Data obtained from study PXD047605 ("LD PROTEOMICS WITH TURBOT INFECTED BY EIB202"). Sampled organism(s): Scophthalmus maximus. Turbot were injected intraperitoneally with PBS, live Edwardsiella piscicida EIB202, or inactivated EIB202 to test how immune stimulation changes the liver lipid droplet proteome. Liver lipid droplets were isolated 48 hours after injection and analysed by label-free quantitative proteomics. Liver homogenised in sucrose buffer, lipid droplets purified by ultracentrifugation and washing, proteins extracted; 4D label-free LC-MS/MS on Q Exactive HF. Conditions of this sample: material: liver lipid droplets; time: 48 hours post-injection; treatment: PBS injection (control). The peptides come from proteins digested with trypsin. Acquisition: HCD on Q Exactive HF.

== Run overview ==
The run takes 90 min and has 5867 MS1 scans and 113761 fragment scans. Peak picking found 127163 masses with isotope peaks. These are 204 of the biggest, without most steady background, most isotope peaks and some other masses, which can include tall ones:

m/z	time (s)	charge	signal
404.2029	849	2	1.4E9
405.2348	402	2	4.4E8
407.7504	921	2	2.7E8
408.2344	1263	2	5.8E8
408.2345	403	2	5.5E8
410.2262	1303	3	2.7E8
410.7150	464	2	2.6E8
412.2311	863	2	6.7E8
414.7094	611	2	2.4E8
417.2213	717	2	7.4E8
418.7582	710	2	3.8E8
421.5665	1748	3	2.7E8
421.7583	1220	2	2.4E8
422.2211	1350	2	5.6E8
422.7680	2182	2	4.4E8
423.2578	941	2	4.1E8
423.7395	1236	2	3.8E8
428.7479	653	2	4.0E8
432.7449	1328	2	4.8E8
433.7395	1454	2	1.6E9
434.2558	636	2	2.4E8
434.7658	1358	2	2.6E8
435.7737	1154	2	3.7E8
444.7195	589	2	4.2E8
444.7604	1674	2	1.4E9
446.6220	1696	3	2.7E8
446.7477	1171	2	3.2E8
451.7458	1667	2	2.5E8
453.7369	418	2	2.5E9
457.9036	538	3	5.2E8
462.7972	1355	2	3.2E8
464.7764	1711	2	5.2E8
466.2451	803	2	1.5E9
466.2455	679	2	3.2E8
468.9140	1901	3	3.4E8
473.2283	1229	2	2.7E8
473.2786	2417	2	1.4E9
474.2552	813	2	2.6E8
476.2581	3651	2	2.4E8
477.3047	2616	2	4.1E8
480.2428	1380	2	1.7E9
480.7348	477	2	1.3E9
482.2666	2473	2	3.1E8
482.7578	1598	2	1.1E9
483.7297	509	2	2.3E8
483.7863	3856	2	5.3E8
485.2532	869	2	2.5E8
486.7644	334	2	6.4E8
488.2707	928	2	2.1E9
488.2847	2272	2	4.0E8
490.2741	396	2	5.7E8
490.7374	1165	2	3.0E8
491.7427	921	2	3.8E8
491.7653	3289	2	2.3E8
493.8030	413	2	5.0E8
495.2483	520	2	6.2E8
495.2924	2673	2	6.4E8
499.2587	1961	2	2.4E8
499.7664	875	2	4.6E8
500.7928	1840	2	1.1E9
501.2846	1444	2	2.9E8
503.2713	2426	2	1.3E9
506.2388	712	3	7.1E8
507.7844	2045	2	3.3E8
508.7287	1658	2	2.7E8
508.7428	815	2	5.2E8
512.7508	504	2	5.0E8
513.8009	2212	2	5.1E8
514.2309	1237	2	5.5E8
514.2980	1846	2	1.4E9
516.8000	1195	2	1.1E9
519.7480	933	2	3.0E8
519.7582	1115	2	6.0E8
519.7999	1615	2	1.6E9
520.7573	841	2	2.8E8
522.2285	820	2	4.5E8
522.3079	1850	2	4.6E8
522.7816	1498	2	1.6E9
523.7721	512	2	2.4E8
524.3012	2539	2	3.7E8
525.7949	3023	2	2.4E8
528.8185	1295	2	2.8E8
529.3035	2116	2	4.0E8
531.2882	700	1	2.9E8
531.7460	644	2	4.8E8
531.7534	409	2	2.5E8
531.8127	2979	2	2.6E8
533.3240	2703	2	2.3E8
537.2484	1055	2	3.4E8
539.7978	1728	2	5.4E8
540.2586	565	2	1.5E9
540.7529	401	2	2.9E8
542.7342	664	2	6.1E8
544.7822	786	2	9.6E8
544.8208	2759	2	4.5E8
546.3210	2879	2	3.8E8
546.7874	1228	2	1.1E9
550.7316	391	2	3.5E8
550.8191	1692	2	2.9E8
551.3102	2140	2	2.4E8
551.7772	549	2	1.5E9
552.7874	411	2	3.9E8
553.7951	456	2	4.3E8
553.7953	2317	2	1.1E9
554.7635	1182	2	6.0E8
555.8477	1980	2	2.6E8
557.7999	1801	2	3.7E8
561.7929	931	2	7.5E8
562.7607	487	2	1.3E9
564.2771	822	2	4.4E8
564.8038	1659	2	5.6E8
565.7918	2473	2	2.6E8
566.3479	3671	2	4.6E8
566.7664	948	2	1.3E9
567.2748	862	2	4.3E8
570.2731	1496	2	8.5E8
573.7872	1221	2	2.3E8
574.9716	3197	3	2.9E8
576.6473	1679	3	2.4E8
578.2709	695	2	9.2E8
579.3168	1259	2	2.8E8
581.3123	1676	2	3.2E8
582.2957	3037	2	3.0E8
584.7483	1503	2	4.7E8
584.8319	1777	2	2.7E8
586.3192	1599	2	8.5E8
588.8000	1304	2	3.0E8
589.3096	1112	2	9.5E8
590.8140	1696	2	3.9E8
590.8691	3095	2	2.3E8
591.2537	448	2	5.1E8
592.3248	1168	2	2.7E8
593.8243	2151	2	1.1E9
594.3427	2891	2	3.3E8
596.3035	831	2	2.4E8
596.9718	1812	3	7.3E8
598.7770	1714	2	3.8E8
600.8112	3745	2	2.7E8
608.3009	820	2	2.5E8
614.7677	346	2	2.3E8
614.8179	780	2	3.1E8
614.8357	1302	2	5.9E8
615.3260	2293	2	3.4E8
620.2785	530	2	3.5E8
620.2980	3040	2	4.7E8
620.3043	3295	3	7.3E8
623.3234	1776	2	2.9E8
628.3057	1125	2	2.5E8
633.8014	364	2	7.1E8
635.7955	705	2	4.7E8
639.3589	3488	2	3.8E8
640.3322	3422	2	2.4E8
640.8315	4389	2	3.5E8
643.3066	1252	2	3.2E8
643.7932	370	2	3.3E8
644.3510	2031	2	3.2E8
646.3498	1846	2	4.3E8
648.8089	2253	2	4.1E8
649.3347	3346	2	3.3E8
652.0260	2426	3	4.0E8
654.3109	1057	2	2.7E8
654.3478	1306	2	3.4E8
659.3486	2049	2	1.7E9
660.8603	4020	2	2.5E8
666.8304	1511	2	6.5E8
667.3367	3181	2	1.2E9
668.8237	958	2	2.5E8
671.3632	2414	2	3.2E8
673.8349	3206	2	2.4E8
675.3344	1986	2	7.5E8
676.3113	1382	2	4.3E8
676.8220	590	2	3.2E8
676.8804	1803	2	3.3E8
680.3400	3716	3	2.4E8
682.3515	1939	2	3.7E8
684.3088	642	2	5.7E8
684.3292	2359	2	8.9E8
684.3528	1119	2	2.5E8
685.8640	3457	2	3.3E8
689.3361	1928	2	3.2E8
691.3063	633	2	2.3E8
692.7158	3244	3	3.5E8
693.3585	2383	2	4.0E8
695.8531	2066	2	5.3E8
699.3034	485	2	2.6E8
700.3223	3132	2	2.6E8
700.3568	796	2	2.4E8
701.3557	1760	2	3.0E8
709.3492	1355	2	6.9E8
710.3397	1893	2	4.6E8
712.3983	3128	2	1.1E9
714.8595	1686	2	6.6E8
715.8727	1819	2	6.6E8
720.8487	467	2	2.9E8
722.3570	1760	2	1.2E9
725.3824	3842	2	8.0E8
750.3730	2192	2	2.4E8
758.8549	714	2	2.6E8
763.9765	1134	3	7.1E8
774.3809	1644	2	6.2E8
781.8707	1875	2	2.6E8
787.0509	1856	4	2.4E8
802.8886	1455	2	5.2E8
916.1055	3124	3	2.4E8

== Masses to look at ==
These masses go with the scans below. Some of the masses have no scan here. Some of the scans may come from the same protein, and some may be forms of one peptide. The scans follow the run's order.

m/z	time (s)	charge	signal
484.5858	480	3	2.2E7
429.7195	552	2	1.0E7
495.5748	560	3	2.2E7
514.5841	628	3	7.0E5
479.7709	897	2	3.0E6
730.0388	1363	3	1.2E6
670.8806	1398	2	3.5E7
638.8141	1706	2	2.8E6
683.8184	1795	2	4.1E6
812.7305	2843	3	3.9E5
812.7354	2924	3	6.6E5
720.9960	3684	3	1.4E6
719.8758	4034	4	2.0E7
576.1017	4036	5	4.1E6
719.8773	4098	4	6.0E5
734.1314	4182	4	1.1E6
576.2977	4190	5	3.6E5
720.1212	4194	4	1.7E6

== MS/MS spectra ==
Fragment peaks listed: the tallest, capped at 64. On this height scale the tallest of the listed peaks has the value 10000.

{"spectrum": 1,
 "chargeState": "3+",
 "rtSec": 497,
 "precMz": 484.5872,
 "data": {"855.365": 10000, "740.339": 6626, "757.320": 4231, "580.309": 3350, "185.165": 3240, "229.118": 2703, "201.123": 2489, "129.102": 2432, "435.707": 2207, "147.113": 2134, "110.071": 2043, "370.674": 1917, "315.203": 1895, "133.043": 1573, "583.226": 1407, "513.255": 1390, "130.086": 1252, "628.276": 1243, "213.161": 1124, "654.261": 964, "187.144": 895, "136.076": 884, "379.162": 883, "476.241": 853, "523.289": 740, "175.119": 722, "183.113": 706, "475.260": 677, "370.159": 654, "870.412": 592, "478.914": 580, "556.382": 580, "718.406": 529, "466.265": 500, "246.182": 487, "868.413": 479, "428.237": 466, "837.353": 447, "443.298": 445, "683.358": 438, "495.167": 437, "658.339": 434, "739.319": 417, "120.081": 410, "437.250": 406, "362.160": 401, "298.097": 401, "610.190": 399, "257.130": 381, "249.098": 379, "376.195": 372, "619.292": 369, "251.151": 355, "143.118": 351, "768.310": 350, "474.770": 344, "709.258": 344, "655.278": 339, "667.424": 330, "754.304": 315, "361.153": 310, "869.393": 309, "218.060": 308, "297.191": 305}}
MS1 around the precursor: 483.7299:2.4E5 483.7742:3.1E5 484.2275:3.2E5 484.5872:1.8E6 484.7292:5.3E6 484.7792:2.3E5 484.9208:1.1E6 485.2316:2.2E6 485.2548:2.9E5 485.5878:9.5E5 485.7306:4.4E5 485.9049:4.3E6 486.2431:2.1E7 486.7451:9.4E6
Annotation:
* 147.11 = y1
* 315.20 = y3
* 443.30 = y4
* 556.38 = y5
* 298.10 = b2
* 583.23 = b5
* 654.26 = b6
* 768.31 = b7
* 129.10 = y1-H2O
* 130.09 = y1-NH3
* 201.12 = y2-NH3
* 297.19 = y3-H2O
* 478.91 = precursor-NH3 3+
* 110.07 = imm(H)
* 133.04 = imm(C(cam))
Putative peptide: HC[+57.0215]GLDANQLKPAK [firm]
Source protein: Electron transfer flavoprotein-ubiquinone oxidoreductase (SMAX5B_019226, A0A2U9C576)
Likely interfering peptide: IDC[+57.0215]GGGYVK, charge 2, m/z 484.73; its peaks: b2 229.12, y2 246.18, y4 466.27, y5 523.29, y6 580.31, y7 740.34, y8 855.37

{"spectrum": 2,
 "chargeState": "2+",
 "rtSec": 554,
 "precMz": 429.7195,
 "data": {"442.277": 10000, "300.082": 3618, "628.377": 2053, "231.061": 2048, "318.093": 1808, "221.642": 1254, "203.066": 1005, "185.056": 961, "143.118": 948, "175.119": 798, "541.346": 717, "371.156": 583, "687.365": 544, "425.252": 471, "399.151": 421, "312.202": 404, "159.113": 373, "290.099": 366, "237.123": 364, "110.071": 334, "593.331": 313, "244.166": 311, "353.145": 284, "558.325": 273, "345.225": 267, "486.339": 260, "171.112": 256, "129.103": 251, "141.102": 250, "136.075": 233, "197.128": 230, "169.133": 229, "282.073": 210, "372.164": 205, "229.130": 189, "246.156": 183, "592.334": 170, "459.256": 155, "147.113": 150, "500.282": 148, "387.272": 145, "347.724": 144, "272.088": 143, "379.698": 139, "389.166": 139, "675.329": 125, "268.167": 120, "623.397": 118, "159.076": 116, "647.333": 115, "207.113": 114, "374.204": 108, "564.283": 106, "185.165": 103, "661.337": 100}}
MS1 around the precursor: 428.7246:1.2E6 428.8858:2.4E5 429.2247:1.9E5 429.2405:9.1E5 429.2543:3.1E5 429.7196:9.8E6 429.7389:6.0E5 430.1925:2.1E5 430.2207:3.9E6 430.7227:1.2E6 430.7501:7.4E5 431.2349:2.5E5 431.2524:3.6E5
Annotation:
* 175.12 = y1
* 246.16 = y2
* 345.23 = y3
* 442.28 = y4
* 221.64 = y4 2+
* 541.35 = y5
* 628.38 = y6
* 231.06 = b2
* 318.09 = b3
* 229.13 = y2-NH3
* 425.25 = y4-NH3
* 300.08 = b3-H2O
* 399.15 = b4-H2O
* 203.07 = a2
* 290.10 = a3
* 143.12 = int. VA-CO
* 169.13 = int. VP-CO
* 171.11 = int. VA
* 197.13 = int. VP
* 268.17 = int. PVA
Putative peptide: DDSVPVAR [firm]
Source protein: Electron transfer flavoprotein-ubiquinone oxidoreductase (SMAX5B_019226, A0A2U9C576)
Likely interfering peptide: YAHVVLR, charge 2, m/z 429.25; its peaks: b3 372.16, y3 387.27, y4 486.34, y5 623.40

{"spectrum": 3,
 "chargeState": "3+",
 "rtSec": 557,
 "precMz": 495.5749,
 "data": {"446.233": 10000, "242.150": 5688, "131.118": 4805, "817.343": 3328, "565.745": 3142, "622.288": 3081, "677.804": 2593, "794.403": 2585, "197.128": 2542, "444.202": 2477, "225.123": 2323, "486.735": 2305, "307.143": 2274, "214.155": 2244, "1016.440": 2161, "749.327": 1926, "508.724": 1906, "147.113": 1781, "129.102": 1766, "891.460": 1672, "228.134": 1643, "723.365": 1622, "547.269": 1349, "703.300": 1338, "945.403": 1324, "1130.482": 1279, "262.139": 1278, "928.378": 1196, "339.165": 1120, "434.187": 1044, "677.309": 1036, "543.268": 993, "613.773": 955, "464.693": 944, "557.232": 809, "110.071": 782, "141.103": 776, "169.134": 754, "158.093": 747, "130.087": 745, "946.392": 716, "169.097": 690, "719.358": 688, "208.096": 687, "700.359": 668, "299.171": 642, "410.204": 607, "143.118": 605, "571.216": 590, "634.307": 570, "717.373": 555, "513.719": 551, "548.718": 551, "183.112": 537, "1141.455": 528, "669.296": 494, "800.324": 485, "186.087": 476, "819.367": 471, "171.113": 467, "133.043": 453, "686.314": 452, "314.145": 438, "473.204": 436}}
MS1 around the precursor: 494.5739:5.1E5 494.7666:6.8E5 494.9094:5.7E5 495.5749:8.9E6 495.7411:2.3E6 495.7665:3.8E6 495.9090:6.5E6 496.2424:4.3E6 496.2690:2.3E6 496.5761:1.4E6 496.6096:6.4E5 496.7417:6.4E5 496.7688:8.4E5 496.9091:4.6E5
Annotation:
* 147.11 = y1
* 307.14 = y2
* 444.20 = y3
* 543.27 = y4
* 703.30 = y5
* 817.34 = y6
* 945.40 = y7
* 473.20 = y7 2+
* 1016.44 = y8
* 508.72 = y8 2+
* 1130.48 = y9
* 565.75 = y9 2+
* 622.29 = y10 2+
* 686.31 = y11 2+
* 242.15 = b2
* 129.10 = y1-H2O
* 130.09 = y1-NH3
* 800.32 = y6-NH3
* 928.38 = y7-NH3
* 464.69 = y7-NH3 2+
* 557.23 = y9-NH3 2+
* 613.77 = y10-NH3 2+
* 677.80 = y11-NH3 2+
* 225.12 = b2-NH3
* 214.16 = a2
* 158.09 = int. NA-CO
* 186.09 = int. NA
* 228.13 = int. IN
* 299.17 = int. INA
* 314.15 = int. NAQ
* 110.07 = imm(H)
* 133.04 = imm(C(cam))
Putative peptide: LQINAQNC[+57.0215]VHC[+57.0215]K [firm]
Source protein: Electron transfer flavoprotein-ubiquinone oxidoreductase (SMAX5B_019226, A0A2U9C576)

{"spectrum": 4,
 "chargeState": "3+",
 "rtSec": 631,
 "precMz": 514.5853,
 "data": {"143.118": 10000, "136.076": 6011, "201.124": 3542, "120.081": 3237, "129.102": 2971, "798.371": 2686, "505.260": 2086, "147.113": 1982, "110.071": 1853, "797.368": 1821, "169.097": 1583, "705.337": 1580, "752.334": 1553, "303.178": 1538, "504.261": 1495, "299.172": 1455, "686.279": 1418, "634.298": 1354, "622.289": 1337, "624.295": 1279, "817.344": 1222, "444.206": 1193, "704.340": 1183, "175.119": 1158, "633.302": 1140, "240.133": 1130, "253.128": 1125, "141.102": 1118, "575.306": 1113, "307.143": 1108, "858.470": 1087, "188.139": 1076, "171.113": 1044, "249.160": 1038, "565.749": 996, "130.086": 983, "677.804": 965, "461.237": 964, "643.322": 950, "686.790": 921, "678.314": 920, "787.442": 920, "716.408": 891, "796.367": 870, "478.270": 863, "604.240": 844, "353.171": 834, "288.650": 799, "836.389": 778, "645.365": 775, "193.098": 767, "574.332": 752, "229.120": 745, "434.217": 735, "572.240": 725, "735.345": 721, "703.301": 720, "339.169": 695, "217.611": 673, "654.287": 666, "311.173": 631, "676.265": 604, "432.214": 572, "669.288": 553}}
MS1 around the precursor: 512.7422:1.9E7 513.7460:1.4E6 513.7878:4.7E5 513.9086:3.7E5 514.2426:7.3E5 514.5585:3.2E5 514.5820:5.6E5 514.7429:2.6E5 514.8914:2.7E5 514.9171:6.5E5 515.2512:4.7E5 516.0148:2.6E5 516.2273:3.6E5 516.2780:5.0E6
Against scan 3, the neutral mass is about 57.03 Da heavier. The peaks in common include that scan's y1, y2, y3, y5, y6, y9 2+ and y10 2+.
Annotation:
* 147.11 = y1
* 307.14 = y2
* 444.21 = y3
* 703.30 = y5
* 817.34 = y6
* 565.75 = y9 2+
* 622.29 = y10 2+
* 171.11 = b1
* 299.17 = b2
* 129.10 = y1-H2O
* 130.09 = y1-NH3
* 686.28 = y5-NH3
* 677.80 = y11-NH3 2+
* 143.12 = a1
* 110.07 = imm(H)
Putative peptide: [+57.0215]-LQINAQNC[+57.0215]VHC[+57.0215]K [good]
Source protein: Electron transfer flavoprotein-ubiquinone oxidoreductase (SMAX5B_019226, A0A2U9C576)

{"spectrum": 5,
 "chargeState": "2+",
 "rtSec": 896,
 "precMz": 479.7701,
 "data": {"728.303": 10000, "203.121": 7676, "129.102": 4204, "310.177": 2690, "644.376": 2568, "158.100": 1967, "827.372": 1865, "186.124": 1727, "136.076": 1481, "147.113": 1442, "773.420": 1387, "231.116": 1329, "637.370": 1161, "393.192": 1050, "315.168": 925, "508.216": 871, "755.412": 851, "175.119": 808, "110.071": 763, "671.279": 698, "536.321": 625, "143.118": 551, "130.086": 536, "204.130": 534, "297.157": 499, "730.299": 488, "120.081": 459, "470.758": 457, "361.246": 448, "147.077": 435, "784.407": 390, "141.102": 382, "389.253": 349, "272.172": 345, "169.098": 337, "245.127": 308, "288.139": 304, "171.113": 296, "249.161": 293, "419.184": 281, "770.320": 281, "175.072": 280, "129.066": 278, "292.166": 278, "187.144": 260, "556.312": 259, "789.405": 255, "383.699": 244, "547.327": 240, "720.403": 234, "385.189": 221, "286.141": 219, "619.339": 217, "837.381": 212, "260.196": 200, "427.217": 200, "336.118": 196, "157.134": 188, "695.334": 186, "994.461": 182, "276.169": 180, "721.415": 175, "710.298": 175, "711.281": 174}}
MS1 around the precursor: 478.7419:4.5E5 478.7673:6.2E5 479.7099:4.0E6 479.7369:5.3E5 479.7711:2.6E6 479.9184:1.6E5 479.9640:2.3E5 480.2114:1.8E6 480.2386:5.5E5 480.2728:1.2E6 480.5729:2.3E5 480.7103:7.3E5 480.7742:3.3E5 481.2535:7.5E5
Annotation:
* 147.11 = y1
* 260.20 = y2
* 361.25 = y3
* 547.33 = y4
* 644.38 = y5
* 773.42 = y6
* 186.12 = b2
* 315.17 = b3
* 129.10 = y1-H2O
* 130.09 = y1-NH3
* 755.41 = y6-H2O
* 169.10 = b2-NH3
* 297.16 = b3-H2O
* 470.76 = precursor-H2O 2+
Putative peptide: GKEPWTLK [firm]
Source protein: Electron transfer flavoprotein-ubiquinone oxidoreductase (SMAX5B_019226, A0A2U9C576)
Likely interfering peptide: MVGYDMSR, charge 2, m/z 479.71; its peaks: y1 175.12, b2 231.12, b3 288.14, y3 393.19, y4 508.22, y5 671.28, y6 728.30, y7 827.37

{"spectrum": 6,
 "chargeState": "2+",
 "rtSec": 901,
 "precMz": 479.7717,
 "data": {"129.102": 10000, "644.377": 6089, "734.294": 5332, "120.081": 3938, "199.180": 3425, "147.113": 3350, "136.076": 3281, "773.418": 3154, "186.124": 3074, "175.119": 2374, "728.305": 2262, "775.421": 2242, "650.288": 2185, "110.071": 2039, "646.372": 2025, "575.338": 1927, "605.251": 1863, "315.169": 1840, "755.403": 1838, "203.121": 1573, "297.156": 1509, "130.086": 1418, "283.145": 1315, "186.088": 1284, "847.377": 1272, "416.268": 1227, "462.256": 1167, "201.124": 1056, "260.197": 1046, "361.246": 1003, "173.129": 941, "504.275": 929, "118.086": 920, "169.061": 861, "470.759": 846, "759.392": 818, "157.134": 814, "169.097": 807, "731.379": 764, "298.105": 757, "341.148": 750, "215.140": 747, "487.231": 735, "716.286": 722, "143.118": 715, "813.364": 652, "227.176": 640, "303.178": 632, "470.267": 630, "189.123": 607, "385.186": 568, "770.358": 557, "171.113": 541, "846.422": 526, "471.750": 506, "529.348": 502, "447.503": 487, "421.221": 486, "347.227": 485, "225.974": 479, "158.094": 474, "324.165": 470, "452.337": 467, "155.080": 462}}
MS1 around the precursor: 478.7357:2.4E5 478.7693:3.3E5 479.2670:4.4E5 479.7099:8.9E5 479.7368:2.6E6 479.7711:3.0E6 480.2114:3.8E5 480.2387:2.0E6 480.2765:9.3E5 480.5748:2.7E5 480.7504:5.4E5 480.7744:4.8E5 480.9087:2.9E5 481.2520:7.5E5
The same precursor as scan 5 and at about the same time. Recurring here: that scan's b2, b3, y1, y2, y3, y5 and y6.
Annotation:
* 147.11 = y1
* 260.20 = y2
* 361.25 = y3
* 644.38 = y5
* 773.42 = y6
* 186.12 = b2
* 315.17 = b3
* 129.10 = y1-H2O
* 130.09 = y1-NH3
* 755.40 = y6-H2O
* 169.10 = b2-NH3
* 297.16 = b3-H2O
* 385.19 = int. PWT
Putative peptide: GKEPWTLK [firm]
Source protein: Electron transfer flavoprotein-ubiquinone oxidoreductase (SMAX5B_019226, A0A2U9C576)
Likely interfering peptide: ANEALDSLK, charge 2, m/z 480.75; its peaks: b2 186.09, y3 347.23, y4 462.26, y5 575.34, y7 775.42

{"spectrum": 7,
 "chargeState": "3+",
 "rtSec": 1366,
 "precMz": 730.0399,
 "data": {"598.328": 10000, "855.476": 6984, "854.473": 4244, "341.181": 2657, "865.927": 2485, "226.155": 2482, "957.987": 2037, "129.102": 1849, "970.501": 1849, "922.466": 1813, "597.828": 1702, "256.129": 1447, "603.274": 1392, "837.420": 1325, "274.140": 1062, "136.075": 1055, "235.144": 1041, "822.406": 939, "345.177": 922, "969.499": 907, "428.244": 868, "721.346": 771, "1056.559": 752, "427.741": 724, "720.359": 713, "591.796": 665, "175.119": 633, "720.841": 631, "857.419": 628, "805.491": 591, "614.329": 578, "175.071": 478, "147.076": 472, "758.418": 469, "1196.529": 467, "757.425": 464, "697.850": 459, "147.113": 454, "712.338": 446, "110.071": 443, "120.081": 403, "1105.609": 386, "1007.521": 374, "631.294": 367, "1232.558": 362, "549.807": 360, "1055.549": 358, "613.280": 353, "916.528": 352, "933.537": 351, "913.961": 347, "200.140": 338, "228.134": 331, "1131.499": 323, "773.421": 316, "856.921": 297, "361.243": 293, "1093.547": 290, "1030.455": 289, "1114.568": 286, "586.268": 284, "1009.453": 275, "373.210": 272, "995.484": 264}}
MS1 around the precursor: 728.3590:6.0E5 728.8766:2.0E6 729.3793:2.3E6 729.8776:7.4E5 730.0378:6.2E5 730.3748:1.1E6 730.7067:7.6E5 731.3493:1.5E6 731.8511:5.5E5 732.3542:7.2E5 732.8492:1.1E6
Annotation:
* 147.11 = y1
* 361.24 = y3
* 805.49 = y7
* 933.54 = y8
* 1105.61 = y10
* 822.41 = y15 2+
* 865.93 = y16 2+
* 922.47 = y17 2+
* 957.99 = y18 2+
* 1007.52 = y19 2+
* 175.07 = b2
* 274.14 = b3
* 345.18 = b4
* 129.10 = y1-H2O
* 916.53 = y8-NH3
* 856.92 = y16-H2O 2+
* 857.42 = y16-NH3 2+
* 913.96 = y17-NH3 2+
* 256.13 = b3-H2O
* 147.08 = a2
* 110.07 = imm(H)
Putative peptide: SSVALSGTNHEGDQPPHLTLK [firm]
Source protein: Electron transfer flavoprotein-ubiquinone oxidoreductase (SMAX5B_019226, A0A2U9C576)

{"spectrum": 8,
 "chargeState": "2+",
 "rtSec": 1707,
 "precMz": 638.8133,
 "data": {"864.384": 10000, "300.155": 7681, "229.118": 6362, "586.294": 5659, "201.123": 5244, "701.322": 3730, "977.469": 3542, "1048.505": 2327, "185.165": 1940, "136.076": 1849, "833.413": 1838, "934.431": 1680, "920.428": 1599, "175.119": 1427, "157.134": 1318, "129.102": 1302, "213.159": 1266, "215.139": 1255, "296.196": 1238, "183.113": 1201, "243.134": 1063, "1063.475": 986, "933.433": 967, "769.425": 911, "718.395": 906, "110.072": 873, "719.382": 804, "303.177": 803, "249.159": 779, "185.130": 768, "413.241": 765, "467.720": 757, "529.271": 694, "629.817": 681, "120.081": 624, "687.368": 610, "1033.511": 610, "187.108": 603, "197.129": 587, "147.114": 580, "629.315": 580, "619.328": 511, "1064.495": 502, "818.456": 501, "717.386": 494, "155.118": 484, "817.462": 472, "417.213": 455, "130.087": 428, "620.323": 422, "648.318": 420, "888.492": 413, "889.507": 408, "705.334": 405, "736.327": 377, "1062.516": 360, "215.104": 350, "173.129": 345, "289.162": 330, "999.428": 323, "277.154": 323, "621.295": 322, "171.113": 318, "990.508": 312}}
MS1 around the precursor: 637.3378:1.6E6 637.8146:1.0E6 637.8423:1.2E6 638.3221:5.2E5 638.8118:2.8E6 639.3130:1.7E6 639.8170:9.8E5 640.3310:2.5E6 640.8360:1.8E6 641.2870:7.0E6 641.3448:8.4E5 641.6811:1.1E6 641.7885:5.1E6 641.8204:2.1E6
Annotation:
* 175.12 = y1
* 303.18 = y2
* 529.27 = y4
* 586.29 = y5
* 701.32 = y6
* 864.38 = y7
* 977.47 = y8
* 1048.51 = y9
* 229.12 = b2
* 300.16 = b3
* 413.24 = b4
* 201.12 = a2
* 157.13 = int. LA-CO
* 185.13 = int. LA
* 249.16 = int. IY-CO
* 277.15 = int. IY
* 136.08 = imm(Y)
Putative peptide: N[+0.9840]LAIYDGPEQR [firm]
Source protein: Electron transfer flavoprotein-ubiquinone oxidoreductase (SMAX5B_019226, A0A2U9C576)

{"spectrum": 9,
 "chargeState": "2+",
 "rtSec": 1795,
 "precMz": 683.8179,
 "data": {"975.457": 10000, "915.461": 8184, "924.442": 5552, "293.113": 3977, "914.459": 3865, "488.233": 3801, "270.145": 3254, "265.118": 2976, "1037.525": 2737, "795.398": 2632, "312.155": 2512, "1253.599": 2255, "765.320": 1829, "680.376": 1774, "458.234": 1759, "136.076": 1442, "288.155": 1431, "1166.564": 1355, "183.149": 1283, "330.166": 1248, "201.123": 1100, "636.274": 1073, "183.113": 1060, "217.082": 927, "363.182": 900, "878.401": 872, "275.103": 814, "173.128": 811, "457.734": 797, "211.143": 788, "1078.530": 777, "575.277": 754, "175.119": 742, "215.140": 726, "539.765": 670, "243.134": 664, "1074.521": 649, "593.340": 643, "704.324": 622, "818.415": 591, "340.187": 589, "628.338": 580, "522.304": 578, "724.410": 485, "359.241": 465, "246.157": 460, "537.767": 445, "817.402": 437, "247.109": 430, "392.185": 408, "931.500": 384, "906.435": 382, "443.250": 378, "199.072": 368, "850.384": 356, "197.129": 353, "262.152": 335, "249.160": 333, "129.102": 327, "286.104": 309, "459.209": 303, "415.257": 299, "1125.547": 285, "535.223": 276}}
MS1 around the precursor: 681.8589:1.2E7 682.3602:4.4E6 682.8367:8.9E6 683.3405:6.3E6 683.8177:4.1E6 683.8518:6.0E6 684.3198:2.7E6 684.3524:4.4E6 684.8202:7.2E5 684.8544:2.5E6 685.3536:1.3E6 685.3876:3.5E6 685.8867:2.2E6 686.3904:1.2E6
Annotation:
* 175.12 = y1
* 363.18 = y3
* 535.22 = y5
* 636.27 = y6
* 765.32 = y7
* 878.40 = y8
* 975.46 = y9
* 488.23 = y9 2+
* 1074.52 = y10
* 537.77 = y10 2+
* 293.11 = b2
* 392.19 = b3
* 275.10 = b2-H2O
* 265.12 = a2
* 340.19 = int. PLE
* 136.08 = imm(Y)
Putative peptide: EYVPLETGDGMR [firm]
Source protein: Electron transfer flavoprotein-ubiquinone oxidoreductase (SMAX5B_019226, A0A2U9C576)

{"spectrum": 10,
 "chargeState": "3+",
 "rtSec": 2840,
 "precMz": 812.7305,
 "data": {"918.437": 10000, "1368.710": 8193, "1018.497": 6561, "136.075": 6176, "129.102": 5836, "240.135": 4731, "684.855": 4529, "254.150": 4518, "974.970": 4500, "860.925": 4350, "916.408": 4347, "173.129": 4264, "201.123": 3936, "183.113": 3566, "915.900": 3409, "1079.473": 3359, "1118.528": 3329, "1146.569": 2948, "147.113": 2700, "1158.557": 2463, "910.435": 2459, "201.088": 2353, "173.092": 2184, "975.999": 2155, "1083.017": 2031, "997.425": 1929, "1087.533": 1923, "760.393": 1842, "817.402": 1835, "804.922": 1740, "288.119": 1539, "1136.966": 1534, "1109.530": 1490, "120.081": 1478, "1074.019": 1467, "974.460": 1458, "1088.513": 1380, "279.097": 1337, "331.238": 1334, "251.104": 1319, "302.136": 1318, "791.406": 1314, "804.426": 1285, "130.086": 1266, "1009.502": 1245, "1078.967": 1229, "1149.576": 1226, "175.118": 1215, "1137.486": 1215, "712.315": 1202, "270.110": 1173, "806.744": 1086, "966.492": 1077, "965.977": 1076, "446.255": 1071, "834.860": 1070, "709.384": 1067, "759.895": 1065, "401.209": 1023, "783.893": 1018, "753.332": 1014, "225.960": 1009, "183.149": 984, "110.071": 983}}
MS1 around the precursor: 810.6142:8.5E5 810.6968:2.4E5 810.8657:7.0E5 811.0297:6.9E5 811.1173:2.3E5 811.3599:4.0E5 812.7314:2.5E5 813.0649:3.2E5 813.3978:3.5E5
Annotation:
* 147.11 = y1
* 331.24 = y3
* 446.26 = y4
* 910.44 = y8
* 1009.50 = y9
* 1146.57 = y10
* 709.38 = y13 2+
* 759.90 = y14 2+
* 817.40 = y15 2+
* 860.93 = y16 2+
* 918.44 = y17 2+
* 974.97 = y18 2+
* 1018.50 = y19 2+
* 1083.02 = y20 2+
* 1118.53 = y21 2+
* 201.12 = b2
* 401.21 = b4
* 129.10 = y1-H2O
* 130.09 = y1-NH3
* 791.41 = y7-H2O
* 965.98 = y18-H2O 2+
* 1074.02 = y20-H2O 2+
* 1109.53 = y21-H2O 2+
* 183.11 = b2-H2O
* 254.15 = b3-H2O
* 173.13 = a2
* 173.09 = int. TA
* 201.09 = int. AE
* 270.11 = int. AES-H2O
* 288.12 = int. AES
* 302.14 = int. TAE
* 110.07 = imm(H)
* 136.08 = imm(Y)
* 760.39 = y14 2+ isotope
Putative peptide: VTAESLDSDTTGLHVTEYADALK [firm]
Source protein: Electron transfer flavoprotein-ubiquinone oxidoreductase (SMAX5B_019226, A0A2U9C576)

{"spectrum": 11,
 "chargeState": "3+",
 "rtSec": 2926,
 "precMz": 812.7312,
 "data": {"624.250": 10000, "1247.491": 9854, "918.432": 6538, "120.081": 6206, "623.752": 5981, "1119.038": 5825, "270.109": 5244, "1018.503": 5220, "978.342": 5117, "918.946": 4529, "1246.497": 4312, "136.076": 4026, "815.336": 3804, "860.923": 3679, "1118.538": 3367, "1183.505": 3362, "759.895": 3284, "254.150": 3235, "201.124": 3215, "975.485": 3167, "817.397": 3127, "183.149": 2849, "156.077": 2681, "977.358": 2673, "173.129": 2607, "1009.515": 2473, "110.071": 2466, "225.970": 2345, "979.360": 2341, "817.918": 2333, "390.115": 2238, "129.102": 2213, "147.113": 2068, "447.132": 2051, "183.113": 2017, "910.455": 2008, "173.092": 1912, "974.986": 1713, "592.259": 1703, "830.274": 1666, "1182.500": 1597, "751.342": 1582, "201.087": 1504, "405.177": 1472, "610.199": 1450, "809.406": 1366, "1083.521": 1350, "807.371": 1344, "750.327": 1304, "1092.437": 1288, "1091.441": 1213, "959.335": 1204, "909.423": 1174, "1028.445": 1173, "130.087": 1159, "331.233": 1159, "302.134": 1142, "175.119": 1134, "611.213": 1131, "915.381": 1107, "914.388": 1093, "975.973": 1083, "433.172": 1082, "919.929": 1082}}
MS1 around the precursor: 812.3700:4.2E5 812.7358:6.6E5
Same precursor as scan 10. Shared peaks include that scan's y9, y14 2+, y15 2+, y16 2+, y17 2+, y18 2+, y19 2+ and y21 2+.
Annotation:
* 147.11 = y1
* 331.23 = y3
* 809.41 = y7
* 910.46 = y8
* 1009.52 = y9
* 759.90 = y14 2+
* 817.40 = y15 2+
* 860.92 = y16 2+
* 918.43 = y17 2+
* 974.99 = y18 2+
* 1018.50 = y19 2+
* 1118.54 = y21 2+
* 201.12 = b2
* 129.10 = y1-H2O
* 130.09 = y1-NH3
* 909.42 = y17-H2O 2+
* 183.11 = b2-H2O
* 254.15 = b3-H2O
* 173.13 = a2
* 302.13 = int. TAE
* 110.07 = imm(H)
* 136.08 = imm(Y)
* 975.49 = y18 2+ isotope
* 1119.04 = y21 2+ isotope
Putative peptide: VTAESLDSDTTGLHVTEYADALK [firm]
Source protein: Electron transfer flavoprotein-ubiquinone oxidoreductase (SMAX5B_019226, A0A2U9C576)

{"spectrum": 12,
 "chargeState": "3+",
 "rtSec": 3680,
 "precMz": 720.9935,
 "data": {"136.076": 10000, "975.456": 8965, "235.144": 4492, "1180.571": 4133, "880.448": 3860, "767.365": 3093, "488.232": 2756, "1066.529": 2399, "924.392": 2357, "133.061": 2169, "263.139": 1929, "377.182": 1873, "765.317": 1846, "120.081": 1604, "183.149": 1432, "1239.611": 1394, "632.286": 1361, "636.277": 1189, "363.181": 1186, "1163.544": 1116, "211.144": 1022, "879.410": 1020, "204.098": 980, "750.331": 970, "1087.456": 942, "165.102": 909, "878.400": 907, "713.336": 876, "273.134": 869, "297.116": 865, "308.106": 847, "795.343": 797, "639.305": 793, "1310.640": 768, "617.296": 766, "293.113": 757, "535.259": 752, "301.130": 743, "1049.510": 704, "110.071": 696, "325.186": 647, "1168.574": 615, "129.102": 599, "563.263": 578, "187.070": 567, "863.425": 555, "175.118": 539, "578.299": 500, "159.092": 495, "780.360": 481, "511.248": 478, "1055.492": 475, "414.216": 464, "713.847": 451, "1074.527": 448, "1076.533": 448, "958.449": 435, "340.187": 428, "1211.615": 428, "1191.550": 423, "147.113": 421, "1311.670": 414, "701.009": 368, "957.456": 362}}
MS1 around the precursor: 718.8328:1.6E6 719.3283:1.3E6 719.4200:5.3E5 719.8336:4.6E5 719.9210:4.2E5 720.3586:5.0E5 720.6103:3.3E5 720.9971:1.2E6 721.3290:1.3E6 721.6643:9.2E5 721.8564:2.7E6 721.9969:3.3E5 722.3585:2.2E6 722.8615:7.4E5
Compared with scan 9, the neutral mass is about 794.34 Da heavier. Shared peaks include that scan's y1, y3, y6, y7, y8, y9, y9 2+ and y10. Shifted by that mass: scan 9's b2 to 1087.46 (b9 here).
Annotation:
* 175.12 = y1
* 363.18 = y3
* 636.28 = y6
* 765.32 = y7
* 878.40 = y8
* 975.46 = y9
* 488.23 = y9 2+
* 1074.53 = y10
* 308.11 = b2
* 632.29 = b6
* 795.34 = b7
* 924.39 = b8
* 1087.46 = b9
* 183.15 = int. PL-CO
* 211.14 = int. PL
* 235.14 = int. VY-CO
* 263.14 = int. VY
* 293.11 = int. YE
* 325.19 = int. PAGV
* 340.19 = int. PLE
* 617.30 = int. PAGVYE
* 120.08 = imm(F)
* 136.08 = imm(Y)
* 879.41 = y8 isotope
Putative peptide: FC[+57.0215]PAGVYEYVPLETGDGMR [firm]
Source protein: Electron transfer flavoprotein-ubiquinone oxidoreductase (SMAX5B_019226, A0A2U9C576)

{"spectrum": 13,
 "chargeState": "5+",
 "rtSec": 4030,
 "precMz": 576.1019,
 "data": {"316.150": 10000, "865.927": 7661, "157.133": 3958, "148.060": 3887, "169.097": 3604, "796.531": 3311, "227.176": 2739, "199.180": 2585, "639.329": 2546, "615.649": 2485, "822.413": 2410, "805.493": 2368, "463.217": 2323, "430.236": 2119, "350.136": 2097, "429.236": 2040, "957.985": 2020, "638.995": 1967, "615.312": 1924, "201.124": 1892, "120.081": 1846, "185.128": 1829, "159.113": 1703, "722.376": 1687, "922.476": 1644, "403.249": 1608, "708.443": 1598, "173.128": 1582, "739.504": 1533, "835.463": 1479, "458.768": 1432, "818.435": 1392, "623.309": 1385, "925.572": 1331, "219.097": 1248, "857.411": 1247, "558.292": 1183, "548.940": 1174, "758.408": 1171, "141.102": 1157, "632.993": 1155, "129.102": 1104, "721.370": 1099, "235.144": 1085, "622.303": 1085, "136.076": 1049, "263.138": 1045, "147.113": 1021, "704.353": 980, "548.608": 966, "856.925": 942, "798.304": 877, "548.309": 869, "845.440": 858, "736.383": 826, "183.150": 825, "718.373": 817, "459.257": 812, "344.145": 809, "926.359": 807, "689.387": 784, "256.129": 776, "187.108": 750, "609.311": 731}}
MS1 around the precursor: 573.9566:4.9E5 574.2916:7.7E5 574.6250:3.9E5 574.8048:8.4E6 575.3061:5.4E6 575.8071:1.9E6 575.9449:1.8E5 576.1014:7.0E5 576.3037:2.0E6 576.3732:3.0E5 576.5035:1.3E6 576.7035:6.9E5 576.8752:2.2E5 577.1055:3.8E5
Against scan 7, this peptide measures about 688.38 Da heavier. The peaks in common include that scan's y1, y7, y15 2+, y16 2+, y17 2+ and y18 2+.
Annotation:
* 147.11 = y1
* 708.44 = y6
* 805.49 = y7
* 403.25 = y7 2+
* 822.41 = y15 2+
* 548.61 = y15 3+
* 865.93 = y16 2+
* 922.48 = y17 2+
* 615.31 = y17 3+
* 957.99 = y18 2+
* 639.00 = y18 3+
* 201.12 = b2
* 463.22 = b4
* 689.39 = b6
* 129.10 = y1-H2O
* 458.77 = y8-NH3 2+
* 609.31 = y11-NH3 2+
* 856.93 = y16-H2O 2+
* 857.41 = y16-NH3 2+
* 558.29 = b5-H2O
* 758.41 = b7-H2O
* 845.44 = b8-H2O
* 173.13 = a2
* 350.14 = int. SFD
* 429.24 = int. DLLS
* 120.08 = imm(F)
* 548.94 = y15 3+ isotope
* 615.65 = y17 3+ isotope
* 639.33 = y18 3+ isotope
Putative peptide: ISFDLLSSVALSGTNHEGDQPPHLTLK [good]
Source protein: Electron transfer flavoprotein-ubiquinone oxidoreductase (SMAX5B_019226, A0A2U9C576)

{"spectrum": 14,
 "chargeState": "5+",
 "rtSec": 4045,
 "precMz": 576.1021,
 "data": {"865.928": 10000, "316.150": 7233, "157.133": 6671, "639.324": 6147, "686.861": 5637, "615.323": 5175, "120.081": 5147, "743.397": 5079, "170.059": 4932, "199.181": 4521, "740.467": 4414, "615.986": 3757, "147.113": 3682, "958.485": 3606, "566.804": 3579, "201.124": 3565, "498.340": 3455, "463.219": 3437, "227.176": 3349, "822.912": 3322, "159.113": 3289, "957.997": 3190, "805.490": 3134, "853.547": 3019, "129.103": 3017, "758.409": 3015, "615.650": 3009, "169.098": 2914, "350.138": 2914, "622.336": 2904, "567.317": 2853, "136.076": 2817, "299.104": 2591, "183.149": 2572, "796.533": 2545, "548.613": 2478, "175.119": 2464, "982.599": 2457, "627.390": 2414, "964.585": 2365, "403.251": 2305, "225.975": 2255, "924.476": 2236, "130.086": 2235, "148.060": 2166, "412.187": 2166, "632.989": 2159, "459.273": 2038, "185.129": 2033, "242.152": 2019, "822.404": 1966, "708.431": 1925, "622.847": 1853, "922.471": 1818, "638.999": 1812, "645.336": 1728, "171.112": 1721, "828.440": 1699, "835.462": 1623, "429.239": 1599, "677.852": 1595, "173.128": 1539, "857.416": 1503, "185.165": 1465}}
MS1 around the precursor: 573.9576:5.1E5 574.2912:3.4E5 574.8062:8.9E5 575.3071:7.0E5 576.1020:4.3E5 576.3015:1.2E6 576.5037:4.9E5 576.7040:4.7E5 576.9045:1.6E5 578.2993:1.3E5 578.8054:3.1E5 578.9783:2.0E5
Same precursor as scan 13 and at about the same time. Shared peaks include that scan's y7 2+, y15 2+, y15 3+, y16 2+, y17 2+, y17 3+, y18 2+ and y18 3+.
Annotation:
* 147.11 = y1
* 708.43 = y6
* 805.49 = y7
* 403.25 = y7 2+
* 822.40 = y15 2+
* 548.61 = y15 3+
* 865.93 = y16 2+
* 922.47 = y17 2+
* 615.32 = y17 3+
* 958.00 = y18 2+
* 639.00 = y18 3+
* 201.12 = b2
* 463.22 = b4
* 129.10 = y1-H2O
* 130.09 = y1-NH3
* 677.85 = y12-NH3 2+
* 857.42 = y16-NH3 2+
* 758.41 = b7-H2O
* 173.13 = a2
* 350.14 = int. SFD
* 120.08 = imm(F)
* 822.91 = y15 2+ isotope
Putative peptide: ISFDLLSSVALSGTNHEGDQPPHLTLK [good]
Source protein: Electron transfer flavoprotein-ubiquinone oxidoreductase (SMAX5B_019226, A0A2U9C576)

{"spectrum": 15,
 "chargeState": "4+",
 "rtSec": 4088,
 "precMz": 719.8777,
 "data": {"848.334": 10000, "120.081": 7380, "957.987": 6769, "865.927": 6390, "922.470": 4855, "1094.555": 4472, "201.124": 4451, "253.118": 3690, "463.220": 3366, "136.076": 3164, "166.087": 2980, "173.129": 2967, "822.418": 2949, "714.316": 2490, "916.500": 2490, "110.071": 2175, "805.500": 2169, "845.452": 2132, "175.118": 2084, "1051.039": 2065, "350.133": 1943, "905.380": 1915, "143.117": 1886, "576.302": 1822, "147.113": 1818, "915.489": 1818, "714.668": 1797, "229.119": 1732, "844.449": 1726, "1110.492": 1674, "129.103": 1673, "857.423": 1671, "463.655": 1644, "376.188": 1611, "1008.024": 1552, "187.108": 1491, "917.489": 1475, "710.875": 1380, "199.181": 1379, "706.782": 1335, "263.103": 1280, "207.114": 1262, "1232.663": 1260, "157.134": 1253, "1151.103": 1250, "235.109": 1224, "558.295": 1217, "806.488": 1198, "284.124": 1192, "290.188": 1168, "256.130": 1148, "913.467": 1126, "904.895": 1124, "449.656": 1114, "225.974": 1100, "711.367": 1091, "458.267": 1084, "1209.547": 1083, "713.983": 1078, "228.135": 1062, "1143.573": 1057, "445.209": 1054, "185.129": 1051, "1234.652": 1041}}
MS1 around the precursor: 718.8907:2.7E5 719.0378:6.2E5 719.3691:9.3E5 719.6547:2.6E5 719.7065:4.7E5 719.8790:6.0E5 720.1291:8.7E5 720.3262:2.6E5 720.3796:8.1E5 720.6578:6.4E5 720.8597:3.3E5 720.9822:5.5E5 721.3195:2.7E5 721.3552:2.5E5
Same neutral mass as scan 14, at another charge. Recurring here: scan 14's b2, b4, y1, y7, y15 2+, y16 2+, y17 2+ and y18 2+.
Annotation:
* 147.11 = y1
* 805.50 = y7
* 1234.65 = y11
* 822.42 = y15 2+
* 865.93 = y16 2+
* 922.47 = y17 2+
* 957.99 = y18 2+
* 1051.04 = y20 2+
* 1094.56 = y21 2+
* 1151.10 = y22 2+
* 201.12 = b2
* 463.22 = b4
* 576.30 = b5
* 129.10 = y1-H2O
* 857.42 = y16-NH3 2+
* 913.47 = y17-H2O 2+
* 445.21 = b4-H2O
* 558.30 = b5-H2O
* 845.45 = b8-H2O
* 173.13 = a2
* 157.13 = int. AL-CO
* 185.13 = int. AL
* 187.11 = int. SV
* 207.11 = int. SF-CO
* 229.12 = int. DL
* 235.11 = int. SF
* 263.10 = int. FD
* 350.13 = int. SFD
* 376.19 = int. FDL
* 110.07 = imm(H)
* 120.08 = imm(F)
Putative peptide: ISFDLLSSVALSGTNHEGDQPPHLTLK [good]
Source protein: Electron transfer flavoprotein-ubiquinone oxidoreductase (SMAX5B_019226, A0A2U9C576)

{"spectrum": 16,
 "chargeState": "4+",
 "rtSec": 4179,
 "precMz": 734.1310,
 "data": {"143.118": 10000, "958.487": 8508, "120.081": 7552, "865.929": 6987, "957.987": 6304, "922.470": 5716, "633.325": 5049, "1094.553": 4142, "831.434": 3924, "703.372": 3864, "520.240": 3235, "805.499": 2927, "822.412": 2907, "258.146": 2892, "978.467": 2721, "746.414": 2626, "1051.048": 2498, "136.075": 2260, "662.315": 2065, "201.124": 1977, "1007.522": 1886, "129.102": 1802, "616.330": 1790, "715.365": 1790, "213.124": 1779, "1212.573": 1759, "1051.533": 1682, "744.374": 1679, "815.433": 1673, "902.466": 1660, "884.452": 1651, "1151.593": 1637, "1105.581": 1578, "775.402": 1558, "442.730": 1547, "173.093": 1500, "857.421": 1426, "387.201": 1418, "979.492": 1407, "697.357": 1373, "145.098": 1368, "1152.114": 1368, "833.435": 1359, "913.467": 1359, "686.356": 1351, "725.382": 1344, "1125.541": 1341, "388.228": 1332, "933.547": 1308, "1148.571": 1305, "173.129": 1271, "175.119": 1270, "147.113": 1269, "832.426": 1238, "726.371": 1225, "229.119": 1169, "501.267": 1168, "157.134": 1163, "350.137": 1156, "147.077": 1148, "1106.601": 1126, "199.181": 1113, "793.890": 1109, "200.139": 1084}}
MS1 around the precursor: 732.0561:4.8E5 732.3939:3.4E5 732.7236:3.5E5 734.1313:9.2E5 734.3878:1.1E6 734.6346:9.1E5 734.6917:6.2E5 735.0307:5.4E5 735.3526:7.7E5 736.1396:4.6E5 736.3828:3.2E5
Compared with scan 15, this peptide measures about 57.01 Da heavier. Shared peaks include that scan's y1, y7, y15 2+, y16 2+, y17 2+, y18 2+, y20 2+ and y21 2+. Moved by the same mass: that scan's b4 to 520.24, b5 to 633.33.
Annotation:
* 147.11 = y1
* 805.50 = y7
* 933.55 = y8
* 686.36 = y12 2+
* 793.89 = y14 2+
* 822.41 = y15 2+
* 865.93 = y16 2+
* 922.47 = y17 2+
* 957.99 = y18 2+
* 1007.52 = y19 2+
* 1051.05 = y20 2+
* 1094.55 = y21 2+
* 258.15 = b2
* 520.24 = b4
* 633.33 = b5
* 746.41 = b6
* 833.44 = b7
* 129.10 = y1-H2O
* 857.42 = y16-NH3 2+
* 913.47 = y17-H2O 2+
* 387.20 = b3-H2O
* 815.43 = b7-H2O
* 902.47 = b8-H2O
* 143.12 = a1
* 173.13 = int. LS-CO
* 201.12 = int. LS
* 229.12 = int. DL
* 350.14 = int. SFD
* 120.08 = imm(F)
* 958.49 = y18 2+ isotope
Putative peptide: [+57.0215]-ISFDLLSSVALSGTNHEGDQPPHLTLK [tentative]
Source protein: Electron transfer flavoprotein-ubiquinone oxidoreductase (SMAX5B_019226, A0A2U9C576), if the peptide is right

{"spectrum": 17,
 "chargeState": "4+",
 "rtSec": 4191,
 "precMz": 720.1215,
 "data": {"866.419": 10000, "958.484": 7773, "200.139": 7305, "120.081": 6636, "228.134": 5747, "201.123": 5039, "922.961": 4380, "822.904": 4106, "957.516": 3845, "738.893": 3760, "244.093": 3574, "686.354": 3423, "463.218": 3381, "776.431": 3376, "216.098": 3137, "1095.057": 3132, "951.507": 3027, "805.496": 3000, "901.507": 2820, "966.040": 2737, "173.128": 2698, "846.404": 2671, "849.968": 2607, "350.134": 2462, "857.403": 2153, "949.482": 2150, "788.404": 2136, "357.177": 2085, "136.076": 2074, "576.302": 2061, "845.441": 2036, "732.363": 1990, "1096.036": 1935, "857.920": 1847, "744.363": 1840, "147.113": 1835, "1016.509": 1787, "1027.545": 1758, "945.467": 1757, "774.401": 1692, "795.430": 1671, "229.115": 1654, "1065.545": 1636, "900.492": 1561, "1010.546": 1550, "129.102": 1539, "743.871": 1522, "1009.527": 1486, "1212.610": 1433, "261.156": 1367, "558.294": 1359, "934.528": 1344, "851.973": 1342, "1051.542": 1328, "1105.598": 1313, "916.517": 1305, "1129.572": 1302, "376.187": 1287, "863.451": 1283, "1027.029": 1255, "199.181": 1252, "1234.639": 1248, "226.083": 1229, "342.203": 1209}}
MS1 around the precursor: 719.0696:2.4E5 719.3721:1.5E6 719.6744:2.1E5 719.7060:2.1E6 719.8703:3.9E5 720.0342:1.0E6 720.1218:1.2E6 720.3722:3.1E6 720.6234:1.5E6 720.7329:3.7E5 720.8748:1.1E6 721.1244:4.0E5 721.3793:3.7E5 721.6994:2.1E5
Compared with scan 15, this peptide measures about 0.98 Da heavier. Recurring here: that scan's b2, b4, b5, y1, y7 and y11. Moved by the same mass, divided by the ion's charge: scan 15's y15 2+ to 822.90, y16 2+ to 866.42, y17 2+ to 922.96, y18 2+ to 958.48, y20 2+ to 1051.54.
Annotation:
* 147.11 = y1
* 805.50 = y7
* 1105.60 = y10
* 1234.64 = y11
* 686.35 = y12 2+
* 743.87 = y13 2+
* 822.90 = y15 2+
* 866.42 = y16 2+
* 922.96 = y17 2+
* 958.48 = y18 2+
* 1051.54 = y20 2+
* 1095.06 = y21 2+
* 201.12 = b2
* 463.22 = b4
* 576.30 = b5
* 863.45 = b8
* 129.10 = y1-H2O
* 916.52 = y8-NH3
* 857.40 = y16-H2O 2+
* 949.48 = y18-H2O 2+
* 558.29 = b5-H2O
* 845.44 = b8-H2O
* 173.13 = a2
* 216.10 = int. DQ-CO
* 244.09 = int. DQ
* 342.20 = int. DLL
* 350.13 = int. SFD
* 376.19 = int. FDL
* 120.08 = imm(F)
Putative peptide: ISFDLLSSVALSGTN[+0.9840]HEGDQPPHLTLK [firm]
Source protein: Electron transfer flavoprotein-ubiquinone oxidoreductase (SMAX5B_019226, A0A2U9C576)

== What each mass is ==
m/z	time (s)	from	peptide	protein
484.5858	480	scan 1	HC[+57.0215]GLDANQLKPAK	Electron transfer flavoprotein-ubiquinone oxidoreductase (A0A2U9C576)
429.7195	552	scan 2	DDSVPVAR	Electron transfer flavoprotein-ubiquinone oxidoreductase (A0A2U9C576)
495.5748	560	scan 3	LQINAQNC[+57.0215]VHC[+57.0215]K	Electron transfer flavoprotein-ubiquinone oxidoreductase (A0A2U9C576)
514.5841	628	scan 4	[+57.0215]-LQINAQNC[+57.0215]VHC[+57.0215]K	Electron transfer flavoprotein-ubiquinone oxidoreductase (A0A2U9C576)
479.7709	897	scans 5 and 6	GKEPWTLK	Electron transfer flavoprotein-ubiquinone oxidoreductase (A0A2U9C576)
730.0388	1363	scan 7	SSVALSGTNHEGDQPPHLTLK	Electron transfer flavoprotein-ubiquinone oxidoreductase (A0A2U9C576)
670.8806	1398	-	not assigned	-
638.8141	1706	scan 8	N[+0.9840]LAIYDGPEQR	Electron transfer flavoprotein-ubiquinone oxidoreductase (A0A2U9C576)
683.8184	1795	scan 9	EYVPLETGDGMR	Electron transfer flavoprotein-ubiquinone oxidoreductase (A0A2U9C576)
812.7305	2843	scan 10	VTAESLDSDTTGLHVTEYADALK	Electron transfer flavoprotein-ubiquinone oxidoreductase (A0A2U9C576)
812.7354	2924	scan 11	VTAESLDSDTTGLHVTEYADALK	Electron transfer flavoprotein-ubiquinone oxidoreductase (A0A2U9C576)
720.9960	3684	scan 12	FC[+57.0215]PAGVYEYVPLETGDGMR	Electron transfer flavoprotein-ubiquinone oxidoreductase (A0A2U9C576)
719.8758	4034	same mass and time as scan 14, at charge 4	ISFDLLSSVALSGTNHEGDQPPHLTLK	Electron transfer flavoprotein-ubiquinone oxidoreductase (A0A2U9C576)
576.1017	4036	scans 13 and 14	ISFDLLSSVALSGTNHEGDQPPHLTLK	Electron transfer flavoprotein-ubiquinone oxidoreductase (A0A2U9C576)
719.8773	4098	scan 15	ISFDLLSSVALSGTNHEGDQPPHLTLK	Electron transfer flavoprotein-ubiquinone oxidoreductase (A0A2U9C576)
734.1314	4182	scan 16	[+57.0215]-ISFDLLSSVALSGTNHEGDQPPHLTLK (uncertain)	Electron transfer flavoprotein-ubiquinone oxidoreductase (A0A2U9C576), if the peptide is right
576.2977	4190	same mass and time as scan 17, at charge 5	ISFDLLSSVALSGTN[+0.9840]HEGDQPPHLTLK	Electron transfer flavoprotein-ubiquinone oxidoreductase (A0A2U9C576)
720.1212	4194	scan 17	ISFDLLSSVALSGTN[+0.9840]HEGDQPPHLTLK	Electron transfer flavoprotein-ubiquinone oxidoreductase (A0A2U9C576)

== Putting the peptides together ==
- Scans 1, 2, 3, 4, 5, 6, 7, 8, 9, 10, 11, 12, 13, 14, 15 and 17: 10 peptides of Electron transfer flavoprotein-ubiquinone oxidoreductase (SMAX5B_019226, A0A2U9C576). These scans cover residues 453-475, 515-535 and 549-625 of its 652 residues. Scan 16 may belong here too.